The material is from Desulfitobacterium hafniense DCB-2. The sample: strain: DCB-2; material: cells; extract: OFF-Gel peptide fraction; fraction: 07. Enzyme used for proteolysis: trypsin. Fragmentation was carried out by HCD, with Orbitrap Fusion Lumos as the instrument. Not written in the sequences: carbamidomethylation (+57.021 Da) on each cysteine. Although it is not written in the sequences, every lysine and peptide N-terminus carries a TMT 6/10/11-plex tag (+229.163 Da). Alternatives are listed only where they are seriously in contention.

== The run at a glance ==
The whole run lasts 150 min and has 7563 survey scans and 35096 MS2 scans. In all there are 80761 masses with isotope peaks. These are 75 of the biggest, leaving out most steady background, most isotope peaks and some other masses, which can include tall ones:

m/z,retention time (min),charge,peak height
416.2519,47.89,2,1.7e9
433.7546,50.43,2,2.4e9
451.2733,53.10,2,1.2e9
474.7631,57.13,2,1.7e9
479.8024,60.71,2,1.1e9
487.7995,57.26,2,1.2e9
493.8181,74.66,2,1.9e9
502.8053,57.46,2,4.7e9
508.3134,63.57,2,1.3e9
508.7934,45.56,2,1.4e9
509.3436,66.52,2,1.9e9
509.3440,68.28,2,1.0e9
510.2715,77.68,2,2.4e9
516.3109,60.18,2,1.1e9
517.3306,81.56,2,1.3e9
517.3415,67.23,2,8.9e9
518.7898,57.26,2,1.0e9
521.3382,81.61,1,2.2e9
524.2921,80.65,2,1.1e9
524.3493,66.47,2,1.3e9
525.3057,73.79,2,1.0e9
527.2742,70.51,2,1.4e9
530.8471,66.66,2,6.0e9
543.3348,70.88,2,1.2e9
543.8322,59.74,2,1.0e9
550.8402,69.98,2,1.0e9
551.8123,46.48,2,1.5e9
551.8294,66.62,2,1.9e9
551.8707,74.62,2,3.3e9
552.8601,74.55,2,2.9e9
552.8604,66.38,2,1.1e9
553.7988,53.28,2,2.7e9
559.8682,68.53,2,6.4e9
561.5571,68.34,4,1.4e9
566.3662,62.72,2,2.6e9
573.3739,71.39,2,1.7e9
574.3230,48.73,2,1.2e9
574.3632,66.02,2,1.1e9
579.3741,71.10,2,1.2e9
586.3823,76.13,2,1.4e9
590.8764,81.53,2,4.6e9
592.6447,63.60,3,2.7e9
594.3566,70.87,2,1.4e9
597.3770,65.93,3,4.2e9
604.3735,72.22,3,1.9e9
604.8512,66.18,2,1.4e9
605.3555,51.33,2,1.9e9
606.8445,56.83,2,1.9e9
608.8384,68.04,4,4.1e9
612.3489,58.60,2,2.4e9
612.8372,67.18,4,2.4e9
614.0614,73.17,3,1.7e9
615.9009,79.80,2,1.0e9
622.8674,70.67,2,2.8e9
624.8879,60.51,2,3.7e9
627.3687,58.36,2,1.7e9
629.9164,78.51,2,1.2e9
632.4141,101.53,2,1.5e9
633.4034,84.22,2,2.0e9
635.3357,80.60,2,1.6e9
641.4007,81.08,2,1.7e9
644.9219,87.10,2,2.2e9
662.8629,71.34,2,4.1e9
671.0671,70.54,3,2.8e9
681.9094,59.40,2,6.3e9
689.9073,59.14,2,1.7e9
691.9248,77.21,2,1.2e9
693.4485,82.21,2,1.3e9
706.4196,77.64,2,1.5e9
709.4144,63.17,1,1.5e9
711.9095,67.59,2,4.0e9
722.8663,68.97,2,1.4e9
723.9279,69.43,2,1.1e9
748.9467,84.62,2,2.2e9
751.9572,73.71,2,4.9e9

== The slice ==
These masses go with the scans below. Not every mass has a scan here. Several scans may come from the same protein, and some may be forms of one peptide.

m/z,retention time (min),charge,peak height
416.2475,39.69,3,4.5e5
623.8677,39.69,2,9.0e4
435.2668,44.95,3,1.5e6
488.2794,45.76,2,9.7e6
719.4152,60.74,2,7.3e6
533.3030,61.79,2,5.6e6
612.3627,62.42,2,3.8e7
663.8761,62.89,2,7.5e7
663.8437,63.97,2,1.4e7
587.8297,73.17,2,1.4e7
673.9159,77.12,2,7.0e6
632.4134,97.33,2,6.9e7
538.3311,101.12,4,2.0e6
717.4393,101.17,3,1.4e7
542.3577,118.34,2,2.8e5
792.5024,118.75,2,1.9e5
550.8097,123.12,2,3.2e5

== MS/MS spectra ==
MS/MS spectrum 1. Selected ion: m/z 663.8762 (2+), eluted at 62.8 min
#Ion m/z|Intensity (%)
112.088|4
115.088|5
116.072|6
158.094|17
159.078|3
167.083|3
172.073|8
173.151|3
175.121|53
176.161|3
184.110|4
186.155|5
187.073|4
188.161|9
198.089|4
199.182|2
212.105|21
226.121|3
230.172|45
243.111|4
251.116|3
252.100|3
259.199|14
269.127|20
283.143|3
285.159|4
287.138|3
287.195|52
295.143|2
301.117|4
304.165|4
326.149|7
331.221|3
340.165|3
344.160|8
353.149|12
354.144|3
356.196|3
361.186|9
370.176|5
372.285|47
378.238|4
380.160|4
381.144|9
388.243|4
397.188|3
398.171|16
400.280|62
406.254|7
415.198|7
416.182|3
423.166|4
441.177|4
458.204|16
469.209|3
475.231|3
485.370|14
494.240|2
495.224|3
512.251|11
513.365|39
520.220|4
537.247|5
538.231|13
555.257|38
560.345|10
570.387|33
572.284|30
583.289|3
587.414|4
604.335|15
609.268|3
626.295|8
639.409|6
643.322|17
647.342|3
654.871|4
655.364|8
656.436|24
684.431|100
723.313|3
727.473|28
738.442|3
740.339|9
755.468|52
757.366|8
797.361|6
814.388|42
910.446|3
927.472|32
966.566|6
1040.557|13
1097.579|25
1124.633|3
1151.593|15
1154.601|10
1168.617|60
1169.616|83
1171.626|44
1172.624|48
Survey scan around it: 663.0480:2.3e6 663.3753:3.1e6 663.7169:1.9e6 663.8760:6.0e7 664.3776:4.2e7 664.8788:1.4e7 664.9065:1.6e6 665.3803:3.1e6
Proposed sequence: GLIGNAPNGER
How sure: 99%
Source protein: 5-methylthioadenosine/S-adenosylhomocysteine deaminase (mtaD, B8FRL9)
Fragment assignments:
m/z 684.431: b5
m/z 400.280: b2
m/z 175.121: y1
m/z 755.468: b6
m/z 287.195: b1
m/z 372.285: a2
m/z 230.172: whole tag
m/z 814.388: y8
m/z 513.365: b3
m/z 555.257: y5-NH3
m/z 570.387: b4
m/z 927.472: y9
m/z 572.284: y5
m/z 727.473: a6
m/z 656.436: a5
m/z 212.105: internal PN
m/z 269.127: internal PNG
m/z 643.322: y6
m/z 158.094: y1-NH3
m/z 398.171: internal PNGE
m/z 458.204: y4-NH3
m/z 259.199: a1
m/z 485.370: a3
m/z 1040.557: y10
m/z 740.339: y7-NH3
m/z 361.186: y3
m/z 655.364: prec-NH3(2+)
m/z 626.295: y6-NH3
m/z 172.073: internal GN
m/z 757.366: y7
m/z 344.160: y3-NH3
m/z 797.361: y8-NH3
m/z 966.566: b8
m/z 184.110: internal PN-CO
m/z 285.159: internal IGN
m/z 243.111: internal GNA
m/z 654.871: prec-H2O(2+)
m/z 112.088: R-NH3 immonium
m/z 301.117: internal NGE
m/z 304.165: y2
m/z 187.073: internal GE
m/z 283.143: internal NAP
m/z 910.446: y9-NH3
m/z 287.138: y2-NH3
m/z 738.442: b6-NH3
m/z 397.188: internal NAPN
m/z 159.078: internal GE-CO
m/z 356.196: internal IGNA
m/z 340.165: internal GNAP
m/z 475.231: y4

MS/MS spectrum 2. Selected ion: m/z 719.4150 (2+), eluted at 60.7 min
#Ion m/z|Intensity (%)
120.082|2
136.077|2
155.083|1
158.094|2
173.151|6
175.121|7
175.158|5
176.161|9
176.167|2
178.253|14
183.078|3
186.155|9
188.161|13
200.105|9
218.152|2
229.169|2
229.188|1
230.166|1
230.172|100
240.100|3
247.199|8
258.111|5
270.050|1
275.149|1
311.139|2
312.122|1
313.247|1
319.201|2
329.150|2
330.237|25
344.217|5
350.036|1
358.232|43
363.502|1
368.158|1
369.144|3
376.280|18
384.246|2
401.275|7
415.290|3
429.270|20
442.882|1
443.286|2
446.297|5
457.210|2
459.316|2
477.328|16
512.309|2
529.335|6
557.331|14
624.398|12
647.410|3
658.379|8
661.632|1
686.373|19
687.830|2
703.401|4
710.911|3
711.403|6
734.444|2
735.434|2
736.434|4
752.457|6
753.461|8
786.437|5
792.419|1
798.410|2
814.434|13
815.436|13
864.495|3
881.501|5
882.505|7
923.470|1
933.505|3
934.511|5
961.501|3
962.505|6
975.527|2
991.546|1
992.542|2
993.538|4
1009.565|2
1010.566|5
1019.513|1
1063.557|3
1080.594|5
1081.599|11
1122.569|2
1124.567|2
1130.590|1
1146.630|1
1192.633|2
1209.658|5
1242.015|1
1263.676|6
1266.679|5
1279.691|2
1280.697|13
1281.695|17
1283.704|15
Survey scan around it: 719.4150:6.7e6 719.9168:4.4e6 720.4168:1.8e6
Proposed sequence: QAQEQFTK
How sure: 99%
Source protein: UPF0342 protein DSY1594 (DSY1594, Q24X59)
Fragment assignments:
m/z 230.172: whole tag
m/z 358.232: b1
m/z 330.237: a1
m/z 429.270: b2
m/z 686.373: b4
m/z 376.280: y1
m/z 477.328: y2
m/z 557.331: b3
m/z 815.436: b5 iso1
m/z 814.434: b5
m/z 624.398: y3
m/z 658.379: a4
m/z 401.275: a2
m/z 529.335: a3
m/z 752.457: y4
m/z 1080.594: y7
m/z 786.437: a5
m/z 881.501: y5
m/z 933.505: a6
m/z 961.501: b6
m/z 120.082: F immonium
m/z 992.542: y6-NH3
m/z 311.139: internal AQE-H2O
m/z 459.316: y2-H2O
m/z 1009.565: y6
m/z 329.150: internal AQE
m/z 457.210: internal AQEQ
m/z 735.434: y4-NH3
m/z 734.444: y4-H2O
m/z 991.546: y6-H2O

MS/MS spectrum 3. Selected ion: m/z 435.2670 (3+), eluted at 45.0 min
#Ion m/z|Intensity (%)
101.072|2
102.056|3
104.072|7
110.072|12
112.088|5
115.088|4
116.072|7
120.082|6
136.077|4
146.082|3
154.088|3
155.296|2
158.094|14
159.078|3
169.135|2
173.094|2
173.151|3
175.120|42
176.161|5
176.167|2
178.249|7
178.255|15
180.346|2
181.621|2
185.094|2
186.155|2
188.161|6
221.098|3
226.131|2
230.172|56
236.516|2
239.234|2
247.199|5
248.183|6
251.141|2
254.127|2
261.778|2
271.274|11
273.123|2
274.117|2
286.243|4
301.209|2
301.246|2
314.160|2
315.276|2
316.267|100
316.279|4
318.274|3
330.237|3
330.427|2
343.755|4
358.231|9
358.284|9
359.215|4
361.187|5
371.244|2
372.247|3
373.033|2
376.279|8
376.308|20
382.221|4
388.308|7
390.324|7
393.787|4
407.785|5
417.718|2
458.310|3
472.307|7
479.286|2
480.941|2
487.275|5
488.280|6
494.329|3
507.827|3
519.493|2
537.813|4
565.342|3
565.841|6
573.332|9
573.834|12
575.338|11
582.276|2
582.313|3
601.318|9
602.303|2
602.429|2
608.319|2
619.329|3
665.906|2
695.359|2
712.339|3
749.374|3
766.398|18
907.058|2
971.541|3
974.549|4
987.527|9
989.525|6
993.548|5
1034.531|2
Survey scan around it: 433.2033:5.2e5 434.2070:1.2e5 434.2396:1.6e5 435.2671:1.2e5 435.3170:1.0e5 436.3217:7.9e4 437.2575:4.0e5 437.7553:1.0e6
Proposed sequence: VKQEADR
How sure: 75%
Source protein: 5-methylthioadenosine/S-adenosylhomocysteine deaminase (mtaD, B8FRL9), if the peptide is right
Fragment assignments:
m/z 230.172: whole tag
m/z 175.120: y1
m/z 158.094: y1-NH3
m/z 472.307: b4(2+)
m/z 488.280: y6(2+)
m/z 112.088: R-NH3 immonium
m/z 407.785: b3(2+)
m/z 361.187: y3
m/z 343.755: b2(2+)
m/z 565.342: b6(2+)
m/z 102.056: E immonium
m/z 507.827: b5(2+)
m/z 273.123: y2-NH3
m/z 101.072: Q immonium
m/z 301.246: a1

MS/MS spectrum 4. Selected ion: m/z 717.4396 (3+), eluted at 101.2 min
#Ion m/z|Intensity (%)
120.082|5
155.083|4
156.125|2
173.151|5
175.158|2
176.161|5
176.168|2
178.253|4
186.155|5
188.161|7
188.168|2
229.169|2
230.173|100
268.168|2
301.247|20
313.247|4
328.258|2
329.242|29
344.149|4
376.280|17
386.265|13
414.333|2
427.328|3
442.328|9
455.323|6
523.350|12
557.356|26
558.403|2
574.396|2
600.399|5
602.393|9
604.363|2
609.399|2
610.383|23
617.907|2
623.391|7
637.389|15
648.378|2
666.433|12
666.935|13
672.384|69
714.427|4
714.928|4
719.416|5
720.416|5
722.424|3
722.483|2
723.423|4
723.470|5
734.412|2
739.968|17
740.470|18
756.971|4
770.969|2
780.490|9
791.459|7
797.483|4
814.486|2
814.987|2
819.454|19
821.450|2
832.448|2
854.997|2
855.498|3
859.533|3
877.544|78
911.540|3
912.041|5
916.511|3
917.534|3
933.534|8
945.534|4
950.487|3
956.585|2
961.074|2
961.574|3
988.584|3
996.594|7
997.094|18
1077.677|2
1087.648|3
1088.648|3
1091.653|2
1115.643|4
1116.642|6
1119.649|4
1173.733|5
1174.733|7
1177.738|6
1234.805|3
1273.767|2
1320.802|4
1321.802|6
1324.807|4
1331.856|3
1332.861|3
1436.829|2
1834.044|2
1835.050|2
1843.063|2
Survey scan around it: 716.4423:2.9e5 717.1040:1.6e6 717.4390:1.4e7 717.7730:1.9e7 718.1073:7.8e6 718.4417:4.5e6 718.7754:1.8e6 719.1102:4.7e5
Proposed sequence: VIDDFPKPGISFK
How sure: 99%
Source protein: Adenine phosphoribosyltransferase (apt, B8FQU0)
Fragment assignments:
m/z 230.173: whole tag
m/z 877.544: y6
m/z 672.384: b4
m/z 329.242: b1
m/z 557.356: b3
m/z 610.383: y3
m/z 301.247: a1
m/z 819.454: b5
m/z 740.470: y9(2+) iso1
m/z 376.280: y1
m/z 739.968: y9(2+)
m/z 637.389: b7(2+)
m/z 666.935: y8(2+) iso1
m/z 666.433: y8(2+)
m/z 523.350: y2
m/z 442.328: b2
m/z 780.490: y5
m/z 602.393: internal FPK
m/z 791.459: a5
m/z 455.323: internal PK
m/z 912.041: y12(2+) iso1
m/z 120.082: F immonium
m/z 723.470: y4
m/z 797.483: y10(2+)
m/z 344.149: internal IDD
m/z 714.928: b9(2+) iso1
m/z 155.083: internal PG
m/z 714.427: b9(2+)
m/z 911.540: y12(2+)
m/z 1332.861: y8 iso1
m/z 855.498: y11(2+) iso1
m/z 427.328: internal PK-CO
m/z 859.533: y6-H2O
m/z 1331.856: y8
m/z 916.511: b6
m/z 1234.805: y7
m/z 770.969: b10(2+)
m/z 414.333: a2
m/z 854.997: y11(2+)
m/z 722.483: internal PKPGI
m/z 814.987: b11(2+) iso1
m/z 617.907: y7(2+)
m/z 268.168: internal PGI
m/z 1273.767: b7
m/z 814.486: b11(2+)
m/z 609.399: y7-NH3(2+)

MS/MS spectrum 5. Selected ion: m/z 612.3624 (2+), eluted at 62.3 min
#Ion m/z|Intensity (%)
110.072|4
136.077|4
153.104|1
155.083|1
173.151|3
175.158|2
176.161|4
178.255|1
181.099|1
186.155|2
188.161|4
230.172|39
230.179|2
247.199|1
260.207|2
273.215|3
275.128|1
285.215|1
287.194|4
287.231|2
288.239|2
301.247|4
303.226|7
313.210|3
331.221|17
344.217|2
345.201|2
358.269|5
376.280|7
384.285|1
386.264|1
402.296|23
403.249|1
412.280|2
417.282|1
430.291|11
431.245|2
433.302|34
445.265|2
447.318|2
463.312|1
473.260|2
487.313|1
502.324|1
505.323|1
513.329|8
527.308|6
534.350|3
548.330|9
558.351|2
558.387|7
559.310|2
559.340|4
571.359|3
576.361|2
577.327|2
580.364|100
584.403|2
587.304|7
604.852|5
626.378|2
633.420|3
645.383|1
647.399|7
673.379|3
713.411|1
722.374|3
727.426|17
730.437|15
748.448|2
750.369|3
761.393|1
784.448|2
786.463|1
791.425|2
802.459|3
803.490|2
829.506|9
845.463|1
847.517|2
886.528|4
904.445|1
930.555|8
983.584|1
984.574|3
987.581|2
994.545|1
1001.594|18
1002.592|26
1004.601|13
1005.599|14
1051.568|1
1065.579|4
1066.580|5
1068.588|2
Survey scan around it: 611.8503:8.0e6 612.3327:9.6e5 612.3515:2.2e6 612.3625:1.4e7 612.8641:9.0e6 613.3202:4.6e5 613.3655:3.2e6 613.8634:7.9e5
Proposed sequence: TVM(ox)VDGK
How sure: 99%
Source protein: 5-methylthioadenosine/S-adenosylhomocysteine deaminase (mtaD, B8FRL9)
Fragment assignments:
m/z 580.364: prec-CH4SO(2+)
m/z 230.172: whole tag
m/z 433.302: y2
m/z 402.296: a2
m/z 727.426: b5-CH4SO
m/z 331.221: b1
m/z 730.437: y5-CH4SO
m/z 430.291: b2
m/z 829.506: y6-CH4SO
m/z 548.330: y3
m/z 513.329: b3-CH4SO
m/z 303.226: a1
m/z 647.399: y4
m/z 376.280: y1
m/z 358.269: y1-H2O
m/z 412.280: b2-H2O
m/z 784.448: b6-CH4SO
m/z 577.327: b3
m/z 791.425: b5

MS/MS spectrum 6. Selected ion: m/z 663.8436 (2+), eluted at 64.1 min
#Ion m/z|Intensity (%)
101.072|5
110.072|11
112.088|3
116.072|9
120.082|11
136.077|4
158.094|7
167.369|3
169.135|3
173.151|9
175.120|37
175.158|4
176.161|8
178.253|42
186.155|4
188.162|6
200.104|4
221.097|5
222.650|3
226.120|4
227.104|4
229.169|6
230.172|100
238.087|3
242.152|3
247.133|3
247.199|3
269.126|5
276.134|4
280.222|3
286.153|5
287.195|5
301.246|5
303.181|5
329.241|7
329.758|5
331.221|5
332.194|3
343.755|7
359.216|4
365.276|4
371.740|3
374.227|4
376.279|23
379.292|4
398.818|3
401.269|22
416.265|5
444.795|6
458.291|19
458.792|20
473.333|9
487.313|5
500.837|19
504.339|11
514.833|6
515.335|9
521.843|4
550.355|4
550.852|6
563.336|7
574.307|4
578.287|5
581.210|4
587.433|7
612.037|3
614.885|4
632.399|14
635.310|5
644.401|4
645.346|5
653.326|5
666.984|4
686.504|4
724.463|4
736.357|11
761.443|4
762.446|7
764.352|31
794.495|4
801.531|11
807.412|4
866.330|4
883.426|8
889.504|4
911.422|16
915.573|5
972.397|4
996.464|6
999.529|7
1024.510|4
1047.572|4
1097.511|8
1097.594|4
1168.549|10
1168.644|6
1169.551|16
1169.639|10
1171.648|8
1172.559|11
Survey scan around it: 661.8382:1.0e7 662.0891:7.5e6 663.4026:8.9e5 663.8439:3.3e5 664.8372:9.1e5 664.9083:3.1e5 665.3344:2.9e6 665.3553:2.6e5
Proposed sequence: TCSGEFLQR
How sure: 99%
Source protein: 5-methylthioadenosine/S-adenosylhomocysteine deaminase (mtaD, B8FRL9)
Fragment assignments:
m/z 230.172: whole tag
m/z 175.120: y1
m/z 764.352: b5
m/z 911.422: b6
m/z 120.082: F immonium
m/z 736.357: a5
m/z 883.426: a6
m/z 158.094: y1-NH3
m/z 563.336: y4
m/z 996.464: y8
m/z 331.221: b1
m/z 286.153: y2-NH3
m/z 578.287: b3
m/z 416.265: y3
m/z 635.310: b4
m/z 101.072: Q immonium
m/z 303.181: y2
m/z 1024.510: b7
m/z 112.088: R-NH3 immonium

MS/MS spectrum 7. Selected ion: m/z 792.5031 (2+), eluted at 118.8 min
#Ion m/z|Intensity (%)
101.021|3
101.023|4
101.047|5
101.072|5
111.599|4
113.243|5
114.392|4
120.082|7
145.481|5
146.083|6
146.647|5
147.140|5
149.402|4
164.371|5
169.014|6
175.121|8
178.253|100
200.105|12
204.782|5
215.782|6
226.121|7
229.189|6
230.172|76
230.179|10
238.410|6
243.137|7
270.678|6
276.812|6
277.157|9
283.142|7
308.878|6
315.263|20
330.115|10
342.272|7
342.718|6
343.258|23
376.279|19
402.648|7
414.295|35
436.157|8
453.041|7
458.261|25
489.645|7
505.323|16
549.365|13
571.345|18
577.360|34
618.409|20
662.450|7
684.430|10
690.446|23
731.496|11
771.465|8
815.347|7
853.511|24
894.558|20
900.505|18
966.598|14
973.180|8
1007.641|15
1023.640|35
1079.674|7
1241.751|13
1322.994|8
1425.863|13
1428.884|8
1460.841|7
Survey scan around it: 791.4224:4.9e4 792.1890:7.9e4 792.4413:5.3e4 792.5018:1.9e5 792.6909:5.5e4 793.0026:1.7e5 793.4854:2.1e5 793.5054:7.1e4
Proposed sequence: IAYLYLLEK
How sure: 99%
Source protein: Metal dependent phosphohydrolase (Dhaf_0150, B8FZD5)
Fragment assignments:
m/z 230.172: whole tag
m/z 414.295: b2
m/z 577.360: b3
m/z 853.511: b5
m/z 690.446: b4
m/z 343.258: b1
m/z 618.409: y3
m/z 894.558: y5
m/z 315.263: a1
m/z 376.279: y1
m/z 505.323: y2
m/z 1007.641: y6
m/z 966.598: b6
m/z 1241.751: y8
m/z 549.365: a3
m/z 731.496: y4
m/z 1079.674: b7
m/z 662.450: a4

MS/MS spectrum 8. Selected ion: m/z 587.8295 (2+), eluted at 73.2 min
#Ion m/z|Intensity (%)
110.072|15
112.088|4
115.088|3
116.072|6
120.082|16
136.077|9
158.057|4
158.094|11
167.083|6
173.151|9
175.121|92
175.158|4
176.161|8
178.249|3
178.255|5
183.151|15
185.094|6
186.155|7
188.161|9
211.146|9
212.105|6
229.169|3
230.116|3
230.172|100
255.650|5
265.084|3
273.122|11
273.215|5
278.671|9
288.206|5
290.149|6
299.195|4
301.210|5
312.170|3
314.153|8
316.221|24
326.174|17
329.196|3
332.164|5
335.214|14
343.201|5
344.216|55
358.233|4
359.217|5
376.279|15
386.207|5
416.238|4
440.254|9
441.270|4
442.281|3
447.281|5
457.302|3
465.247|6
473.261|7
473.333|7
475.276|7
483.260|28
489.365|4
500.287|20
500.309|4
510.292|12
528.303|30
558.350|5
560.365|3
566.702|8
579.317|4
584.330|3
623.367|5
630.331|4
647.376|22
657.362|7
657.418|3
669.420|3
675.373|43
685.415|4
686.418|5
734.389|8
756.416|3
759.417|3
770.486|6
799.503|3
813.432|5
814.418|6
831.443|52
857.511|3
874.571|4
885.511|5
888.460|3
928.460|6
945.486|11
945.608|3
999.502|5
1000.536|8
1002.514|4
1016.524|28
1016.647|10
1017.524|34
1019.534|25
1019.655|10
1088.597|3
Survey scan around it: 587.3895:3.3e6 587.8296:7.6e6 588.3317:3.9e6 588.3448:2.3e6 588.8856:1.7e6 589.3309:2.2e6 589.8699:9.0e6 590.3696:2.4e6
Proposed sequence: NPSFPLDR
How sure: 99%
Source protein: Peptidase M28 (Dhaf_4201, B8FTW6)
Fragment assignments:
m/z 230.172: whole tag
m/z 175.121: y1
m/z 344.216: b1
m/z 831.443: y7
m/z 675.373: b4
m/z 528.303: b3
m/z 483.260: y4-NH3
m/z 316.221: a1
m/z 647.376: a4
m/z 500.287: y4
m/z 326.174: internal PLD
m/z 120.082: F immonium
m/z 183.151: internal PL-CO
m/z 510.292: b3-H2O
m/z 273.122: y2-NH3
m/z 158.094: y1-NH3
m/z 211.146: internal PL
m/z 314.153: internal PSF-H2O
m/z 734.389: y6
m/z 1000.536: b7
m/z 657.362: b4-H2O
m/z 814.418: y7-NH3
m/z 185.094: internal PS
m/z 290.149: y2
m/z 167.083: internal PS-H2O
m/z 332.164: internal PSF
m/z 885.511: b6
m/z 813.432: y7-H2O
m/z 386.207: y3-NH3
m/z 500.309: a3
m/z 579.317: prec-NH3(2+)
m/z 441.270: b2
m/z 112.088: R-NH3 immonium
m/z 630.331: y5-NH3
m/z 857.511: a6

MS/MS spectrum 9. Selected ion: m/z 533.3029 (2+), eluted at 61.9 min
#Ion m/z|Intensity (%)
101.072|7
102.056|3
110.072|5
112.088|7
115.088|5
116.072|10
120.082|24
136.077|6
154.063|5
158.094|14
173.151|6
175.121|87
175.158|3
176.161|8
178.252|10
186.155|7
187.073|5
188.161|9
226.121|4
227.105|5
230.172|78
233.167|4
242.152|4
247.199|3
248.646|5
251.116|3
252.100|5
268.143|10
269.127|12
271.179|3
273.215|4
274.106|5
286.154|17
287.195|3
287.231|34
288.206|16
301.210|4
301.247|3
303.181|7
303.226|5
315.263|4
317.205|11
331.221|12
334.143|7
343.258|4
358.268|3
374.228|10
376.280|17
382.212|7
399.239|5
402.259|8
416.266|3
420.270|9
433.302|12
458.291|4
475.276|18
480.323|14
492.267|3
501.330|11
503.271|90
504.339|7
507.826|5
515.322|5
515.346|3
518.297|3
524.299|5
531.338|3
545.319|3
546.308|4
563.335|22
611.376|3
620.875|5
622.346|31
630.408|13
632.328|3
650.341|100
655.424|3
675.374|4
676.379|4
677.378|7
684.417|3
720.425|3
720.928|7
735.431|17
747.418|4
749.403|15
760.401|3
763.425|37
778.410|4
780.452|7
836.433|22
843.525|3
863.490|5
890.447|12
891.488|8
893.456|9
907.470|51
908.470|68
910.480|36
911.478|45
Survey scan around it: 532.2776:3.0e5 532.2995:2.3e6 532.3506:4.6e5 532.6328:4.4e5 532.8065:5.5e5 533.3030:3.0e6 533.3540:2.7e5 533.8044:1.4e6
Compared with scan 6, this peptide measures about 261.08 Da lighter. Shared peaks include that scan's y1, y2, y3 and y4. Moved by the same mass: that scan's b3 to 317.205 (b1 here), b4 to 374.228 (b2 here), b5 to 503.271 (b3 here), b6 to 650.341 (b4 here), b7 to 763.425 (b5 here).
Proposed sequence: SGEFLQR
How sure: 99%
Source protein: 5-methylthioadenosine/S-adenosylhomocysteine deaminase (mtaD, B8FRL9)
Fragment assignments:
m/z 650.341: b4
m/z 503.271: b3
m/z 175.121: y1
m/z 230.172: whole tag
m/z 763.425: b5
m/z 622.346: a4
m/z 120.082: F immonium
m/z 563.335: y4
m/z 475.276: a3
m/z 735.431: a5
m/z 286.154: y2-NH3
m/z 749.403: y6
m/z 158.094: y1-NH3
m/z 317.205: b1
m/z 374.228: b2
m/z 891.488: b6
m/z 101.072: Q immonium
m/z 303.181: y2
m/z 334.143: internal GEF
m/z 112.088: R-NH3 immonium
m/z 524.299: prec-H2O(2+)
m/z 863.490: a6
m/z 399.239: y3-NH3
m/z 546.308: y4-NH3
m/z 102.056: E immonium
m/z 416.266: y3
m/z 632.328: b4-H2O

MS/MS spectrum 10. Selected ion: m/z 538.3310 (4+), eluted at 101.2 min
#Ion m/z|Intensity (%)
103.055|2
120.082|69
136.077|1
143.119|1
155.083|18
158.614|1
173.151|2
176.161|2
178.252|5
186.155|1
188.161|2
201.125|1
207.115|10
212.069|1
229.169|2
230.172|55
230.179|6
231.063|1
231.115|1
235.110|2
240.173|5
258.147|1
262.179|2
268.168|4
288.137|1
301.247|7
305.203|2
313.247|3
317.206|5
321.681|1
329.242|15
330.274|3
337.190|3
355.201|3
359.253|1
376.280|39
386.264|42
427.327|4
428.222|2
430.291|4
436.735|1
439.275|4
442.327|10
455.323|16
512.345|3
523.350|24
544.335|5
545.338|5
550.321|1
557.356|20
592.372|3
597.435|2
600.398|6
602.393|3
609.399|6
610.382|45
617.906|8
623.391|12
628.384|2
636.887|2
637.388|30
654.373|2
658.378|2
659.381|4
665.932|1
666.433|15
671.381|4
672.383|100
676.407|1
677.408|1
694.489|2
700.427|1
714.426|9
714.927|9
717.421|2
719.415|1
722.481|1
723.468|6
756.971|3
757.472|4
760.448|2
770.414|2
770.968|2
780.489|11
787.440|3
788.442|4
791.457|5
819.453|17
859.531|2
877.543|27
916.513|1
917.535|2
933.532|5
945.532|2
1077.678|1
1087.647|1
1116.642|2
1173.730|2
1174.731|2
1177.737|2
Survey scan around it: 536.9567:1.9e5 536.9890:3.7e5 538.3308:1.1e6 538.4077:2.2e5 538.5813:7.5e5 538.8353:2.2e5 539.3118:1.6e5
The same neutral mass as scan 4, at another charge and at about the same time. The peaks in common include that scan's y1, y2, y3, y4, y5, y6, y7(2+) and y8(2+).
Proposed sequence: VIDDFPKPGISFK
How sure: 99%
Source protein: Adenine phosphoribosyltransferase (apt, B8FQU0)
Fragment assignments:
m/z 672.383: b4
m/z 120.082: F immonium
m/z 230.172: whole tag
m/z 610.382: y3
m/z 376.280: y1
m/z 637.388: b7(2+)
m/z 877.543: y6
m/z 523.350: y2
m/z 557.356: b3
m/z 155.083: internal PG
m/z 819.453: b5
m/z 455.323: internal PK
m/z 329.242: b1
m/z 666.433: y8(2+)
m/z 780.489: y5
m/z 207.115: internal SF-CO
m/z 442.327: b2
m/z 714.927: b9(2+) iso1
m/z 714.426: b9(2+)
m/z 617.906: y7(2+)
m/z 301.247: a1
m/z 723.468: y4
m/z 609.399: y7-NH3(2+)
m/z 791.457: a5
m/z 268.168: internal PGI
m/z 427.327: internal PK-CO
m/z 439.275: y6(2+)
m/z 602.393: internal FPK
m/z 355.201: internal PGIS
m/z 592.372: y3-H2O
m/z 512.345: internal KPG
m/z 235.110: internal SF
m/z 262.179: y2(2+)
m/z 717.421: internal DFPK
m/z 770.968: b10(2+)
m/z 654.373: b4-H2O
m/z 859.531: y6-H2O
m/z 628.384: b7-H2O(2+)
m/z 677.408: b8-NH3(2+)
m/z 722.481: internal PKPGI
m/z 916.513: b6
m/z 201.125: internal IS
m/z 231.063: internal DD
m/z 258.147: internal GIS
m/z 359.253: y1-NH3

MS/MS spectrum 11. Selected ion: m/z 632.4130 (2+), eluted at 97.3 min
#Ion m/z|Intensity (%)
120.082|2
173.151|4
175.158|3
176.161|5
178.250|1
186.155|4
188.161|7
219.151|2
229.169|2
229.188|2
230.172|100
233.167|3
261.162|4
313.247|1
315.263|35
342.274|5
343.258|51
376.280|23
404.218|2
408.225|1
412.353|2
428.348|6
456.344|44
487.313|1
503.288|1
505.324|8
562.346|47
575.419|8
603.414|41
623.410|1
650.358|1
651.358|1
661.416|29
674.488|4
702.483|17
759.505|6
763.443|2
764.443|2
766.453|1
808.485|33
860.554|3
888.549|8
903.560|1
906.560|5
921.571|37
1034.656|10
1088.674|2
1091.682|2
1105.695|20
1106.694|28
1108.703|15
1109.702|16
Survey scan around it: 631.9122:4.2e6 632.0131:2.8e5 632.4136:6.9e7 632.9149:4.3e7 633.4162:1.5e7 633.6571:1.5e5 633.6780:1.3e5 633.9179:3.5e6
Proposed sequence: ILFVGEK
How sure: 99%
Source protein: 5-methylthioadenosine/S-adenosylhomocysteine deaminase (mtaD, B8FRL9)
Fragment assignments:
m/z 230.172: whole tag
m/z 343.258: b1
m/z 562.346: y3
m/z 456.344: b2
m/z 603.414: b3
m/z 921.571: y6
m/z 315.263: a1
m/z 808.485: y5
m/z 661.416: y4
m/z 376.280: y1
m/z 702.483: b4
m/z 575.419: a3
m/z 505.324: y2
m/z 888.549: b6
m/z 759.505: b5
m/z 428.348: a2
m/z 674.488: a4
m/z 261.162: internal LF
m/z 860.554: a6
m/z 233.167: internal LF-CO
m/z 120.082: F immonium
m/z 623.410: prec-H2O(2+)
m/z 487.313: y2-H2O
m/z 903.560: y6-H2O

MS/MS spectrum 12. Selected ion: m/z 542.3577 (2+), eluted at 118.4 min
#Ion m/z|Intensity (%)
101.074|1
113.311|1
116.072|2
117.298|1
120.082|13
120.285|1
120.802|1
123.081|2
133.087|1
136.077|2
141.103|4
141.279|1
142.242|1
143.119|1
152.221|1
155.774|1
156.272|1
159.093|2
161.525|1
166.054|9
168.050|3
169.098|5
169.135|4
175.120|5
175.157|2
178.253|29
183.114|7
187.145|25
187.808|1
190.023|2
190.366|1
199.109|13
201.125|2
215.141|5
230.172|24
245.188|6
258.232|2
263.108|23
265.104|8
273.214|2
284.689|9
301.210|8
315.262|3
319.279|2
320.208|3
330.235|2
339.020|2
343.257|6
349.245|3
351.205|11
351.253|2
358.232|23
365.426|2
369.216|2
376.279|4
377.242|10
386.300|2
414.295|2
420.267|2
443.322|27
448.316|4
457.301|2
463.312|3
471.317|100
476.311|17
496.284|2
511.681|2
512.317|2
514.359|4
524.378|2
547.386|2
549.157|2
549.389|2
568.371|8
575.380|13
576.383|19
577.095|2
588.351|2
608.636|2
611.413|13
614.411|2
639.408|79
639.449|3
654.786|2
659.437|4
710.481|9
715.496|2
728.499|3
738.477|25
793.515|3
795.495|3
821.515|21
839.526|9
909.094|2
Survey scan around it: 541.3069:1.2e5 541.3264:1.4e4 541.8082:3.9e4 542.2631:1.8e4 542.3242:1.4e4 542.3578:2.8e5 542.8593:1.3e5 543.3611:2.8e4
Proposed sequence: AGIPAVTLL
How sure: 99%
Source protein: Peptidase M28 (Dhaf_4201, B8FTW6)
Fragment assignments:
m/z 471.317: b3
m/z 639.408: b5
m/z 443.322: a3
m/z 738.477: b6
m/z 187.145: internal TL-CO
m/z 230.172: whole tag
m/z 358.232: b2
m/z 821.515: b7-H2O
m/z 611.413: a5
m/z 839.526: b7
m/z 710.481: a6
m/z 301.210: b1
m/z 568.371: b4
m/z 183.114: internal VT-H2O
m/z 245.188: y2
m/z 169.098: internal PA
m/z 215.141: internal TL
m/z 141.103: internal PA-CO
m/z 273.214: a1
m/z 369.216: internal PAVT
m/z 201.125: internal VT
m/z 330.235: a2

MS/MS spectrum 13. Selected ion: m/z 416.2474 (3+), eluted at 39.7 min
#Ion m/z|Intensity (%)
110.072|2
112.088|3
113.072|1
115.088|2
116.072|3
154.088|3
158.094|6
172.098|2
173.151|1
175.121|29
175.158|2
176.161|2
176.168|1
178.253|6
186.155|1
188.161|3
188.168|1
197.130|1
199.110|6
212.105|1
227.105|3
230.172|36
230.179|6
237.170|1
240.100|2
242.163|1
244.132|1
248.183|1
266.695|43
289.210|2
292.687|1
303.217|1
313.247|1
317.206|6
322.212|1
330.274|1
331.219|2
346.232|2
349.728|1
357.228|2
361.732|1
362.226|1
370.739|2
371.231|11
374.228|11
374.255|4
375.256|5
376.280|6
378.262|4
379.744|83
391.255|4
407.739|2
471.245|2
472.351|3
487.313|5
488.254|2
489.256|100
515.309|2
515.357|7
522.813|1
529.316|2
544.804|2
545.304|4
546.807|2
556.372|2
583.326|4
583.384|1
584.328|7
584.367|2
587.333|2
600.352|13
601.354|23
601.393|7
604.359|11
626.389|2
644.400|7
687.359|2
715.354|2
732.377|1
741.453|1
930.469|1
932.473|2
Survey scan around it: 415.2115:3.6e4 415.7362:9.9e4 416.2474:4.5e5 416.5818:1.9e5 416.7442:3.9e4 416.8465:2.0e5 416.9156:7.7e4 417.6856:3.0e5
Proposed sequence: SGDPEKR
How sure: 99%
Source protein: Pyridoxal 5'-phosphate synthase subunit PdxS (pdxS, B8FZR3)
Fragment assignments:
m/z 489.256: b3
m/z 379.744: y4(2+)
m/z 266.695: y2(2+)
m/z 230.172: whole tag
m/z 175.121: y1
m/z 374.228: b2
m/z 371.231: y4-NH3(2+)
m/z 644.400: y3-NH3
m/z 515.357: y2-NH3
m/z 158.094: y1-NH3
m/z 317.206: b1
m/z 199.110: internal PE-CO
m/z 487.313: internal EK
m/z 227.105: internal PE
m/z 112.088: R-NH3 immonium
m/z 715.354: b5
m/z 687.359: a5
m/z 331.219: y3(2+)
m/z 370.739: y4-H2O(2+)
m/z 289.210: a1
m/z 584.367: internal PEK
m/z 471.245: b3-H2O
m/z 346.232: a2
m/z 741.453: y4-NH3
m/z 322.212: y3-H2O(2+)

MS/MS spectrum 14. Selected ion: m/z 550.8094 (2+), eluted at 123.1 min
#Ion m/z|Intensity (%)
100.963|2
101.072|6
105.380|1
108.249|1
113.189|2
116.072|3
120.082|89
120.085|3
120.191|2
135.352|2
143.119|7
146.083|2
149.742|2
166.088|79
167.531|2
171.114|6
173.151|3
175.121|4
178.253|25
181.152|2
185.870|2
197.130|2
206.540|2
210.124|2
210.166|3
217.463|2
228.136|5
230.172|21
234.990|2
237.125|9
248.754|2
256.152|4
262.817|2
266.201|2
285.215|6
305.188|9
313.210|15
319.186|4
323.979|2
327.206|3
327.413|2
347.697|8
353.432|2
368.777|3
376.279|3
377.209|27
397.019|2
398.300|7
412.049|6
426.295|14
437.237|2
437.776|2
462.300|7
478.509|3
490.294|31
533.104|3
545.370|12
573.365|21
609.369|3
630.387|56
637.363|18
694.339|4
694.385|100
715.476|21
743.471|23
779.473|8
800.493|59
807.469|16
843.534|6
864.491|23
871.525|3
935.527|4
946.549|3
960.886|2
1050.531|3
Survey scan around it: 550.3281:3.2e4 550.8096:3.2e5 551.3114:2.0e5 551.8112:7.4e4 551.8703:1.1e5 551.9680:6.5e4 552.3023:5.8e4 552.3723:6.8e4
Proposed sequence: M(ox)LFGLGAF
How sure: 99%
Source protein: Peptidase M28 (Dhaf_4201, B8FTW6)
Fragment assignments:
m/z 694.385: b4
m/z 120.082: F immonium
m/z 166.088: y1
m/z 800.493: b6-CH4SO
m/z 630.387: b4-CH4SO
m/z 490.294: b2
m/z 377.209: b1
m/z 743.471: b5-CH4SO
m/z 864.491: b6
m/z 573.365: b3-CH4SO
m/z 230.172: whole tag
m/z 637.363: b3
m/z 807.469: b5
m/z 426.295: b2-CH4SO
m/z 237.125: y2
m/z 779.473: a5
m/z 462.300: a2
m/z 143.119: internal GL-CO
m/z 171.114: internal GL
m/z 228.136: internal GLG
m/z 935.527: b7
m/z 871.525: b7-CH4SO
m/z 609.369: a3

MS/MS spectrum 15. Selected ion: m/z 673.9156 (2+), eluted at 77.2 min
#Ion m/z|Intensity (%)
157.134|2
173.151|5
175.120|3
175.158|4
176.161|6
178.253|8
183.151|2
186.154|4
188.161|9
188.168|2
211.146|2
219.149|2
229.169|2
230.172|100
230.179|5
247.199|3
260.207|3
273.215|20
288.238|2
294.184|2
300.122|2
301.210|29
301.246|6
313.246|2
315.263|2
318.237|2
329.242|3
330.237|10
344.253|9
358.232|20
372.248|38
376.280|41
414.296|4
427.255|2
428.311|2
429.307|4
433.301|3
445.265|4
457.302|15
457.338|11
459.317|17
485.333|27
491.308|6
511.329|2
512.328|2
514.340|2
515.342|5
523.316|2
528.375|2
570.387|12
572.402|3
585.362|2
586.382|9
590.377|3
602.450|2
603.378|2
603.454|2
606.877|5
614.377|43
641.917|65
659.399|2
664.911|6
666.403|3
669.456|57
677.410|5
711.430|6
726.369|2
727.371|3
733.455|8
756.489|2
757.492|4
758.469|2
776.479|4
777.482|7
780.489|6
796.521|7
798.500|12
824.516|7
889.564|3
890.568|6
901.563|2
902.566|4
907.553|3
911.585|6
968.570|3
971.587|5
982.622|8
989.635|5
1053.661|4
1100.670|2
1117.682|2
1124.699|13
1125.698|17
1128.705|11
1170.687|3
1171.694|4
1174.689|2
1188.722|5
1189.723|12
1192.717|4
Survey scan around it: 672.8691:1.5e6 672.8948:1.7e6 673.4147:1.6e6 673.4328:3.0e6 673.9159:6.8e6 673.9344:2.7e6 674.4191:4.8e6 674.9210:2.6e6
Proposed sequence: AAIEPLM(ox)K
How sure: 99%
Source protein: Peptidase M28 (Dhaf_4201, B8FTW6)
Fragment assignments:
m/z 230.172: whole tag
m/z 641.917: prec-CH4SO(2+)
m/z 669.456: y4-CH4SO
m/z 614.377: b4
m/z 376.280: y1
m/z 372.248: b2
m/z 301.210: b1
m/z 485.333: b3
m/z 273.215: a1
m/z 459.317: y2-CH4SO
m/z 798.500: y5-CH4SO
m/z 457.338: a3
m/z 344.253: a2
m/z 586.382: a4
m/z 982.622: y7-CH4SO
m/z 733.455: y4
m/z 824.516: b6
m/z 796.521: a6
m/z 664.911: prec-H2O(2+)
m/z 711.430: b5
m/z 911.585: y6-CH4SO
m/z 572.402: y3-CH4SO
m/z 907.553: b7-CH4SO
m/z 523.316: y2

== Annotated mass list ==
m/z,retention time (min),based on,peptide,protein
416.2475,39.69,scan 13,SGDPEKR,pdxS
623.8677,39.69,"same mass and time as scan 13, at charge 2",SGDPEKR,pdxS
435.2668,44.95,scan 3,VKQEADR (uncertain),"mtaD, if the peptide is right"
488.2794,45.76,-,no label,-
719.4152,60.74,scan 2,QAQEQFTK,DSY1594
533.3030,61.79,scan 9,SGEFLQR,mtaD
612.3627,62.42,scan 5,TVM(ox)VDGK,mtaD
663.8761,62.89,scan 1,GLIGNAPNGER,mtaD
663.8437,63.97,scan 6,TCSGEFLQR,mtaD
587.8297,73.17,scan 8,NPSFPLDR,Peptidase M28 (B8FTW6)
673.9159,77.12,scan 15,AAIEPLM(ox)K,Peptidase M28 (B8FTW6)
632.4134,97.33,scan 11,ILFVGEK,mtaD
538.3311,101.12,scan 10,VIDDFPKPGISFK,apt
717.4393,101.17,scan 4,VIDDFPKPGISFK,apt
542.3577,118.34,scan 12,AGIPAVTLL,Peptidase M28 (B8FTW6)
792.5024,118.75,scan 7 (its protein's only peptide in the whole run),IAYLYLLEK,Metal dependent phosphohydrolase (B8FZD5) (rests on one peptide)
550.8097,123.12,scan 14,M(ox)LFGLGAF,Peptidase M28 (B8FTW6)

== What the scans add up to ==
- Scans 1, 5, 6, 9 and 11: 5 peptides of 5-methylthioadenosine/S-adenosylhomocysteine deaminase (mtaD, B8FRL9). These scans cover residues 32-38, 148-158, 189-197 and 394-400 of its 431 residues. Scan 3 may belong here too.
- Scans 8, 12, 14 and 15: 4 peptides of Peptidase M28 (Dhaf_4201, B8FTW6). These scans cover residues 10-17, 30-37, 230-237 and 299-307 of its 346 residues.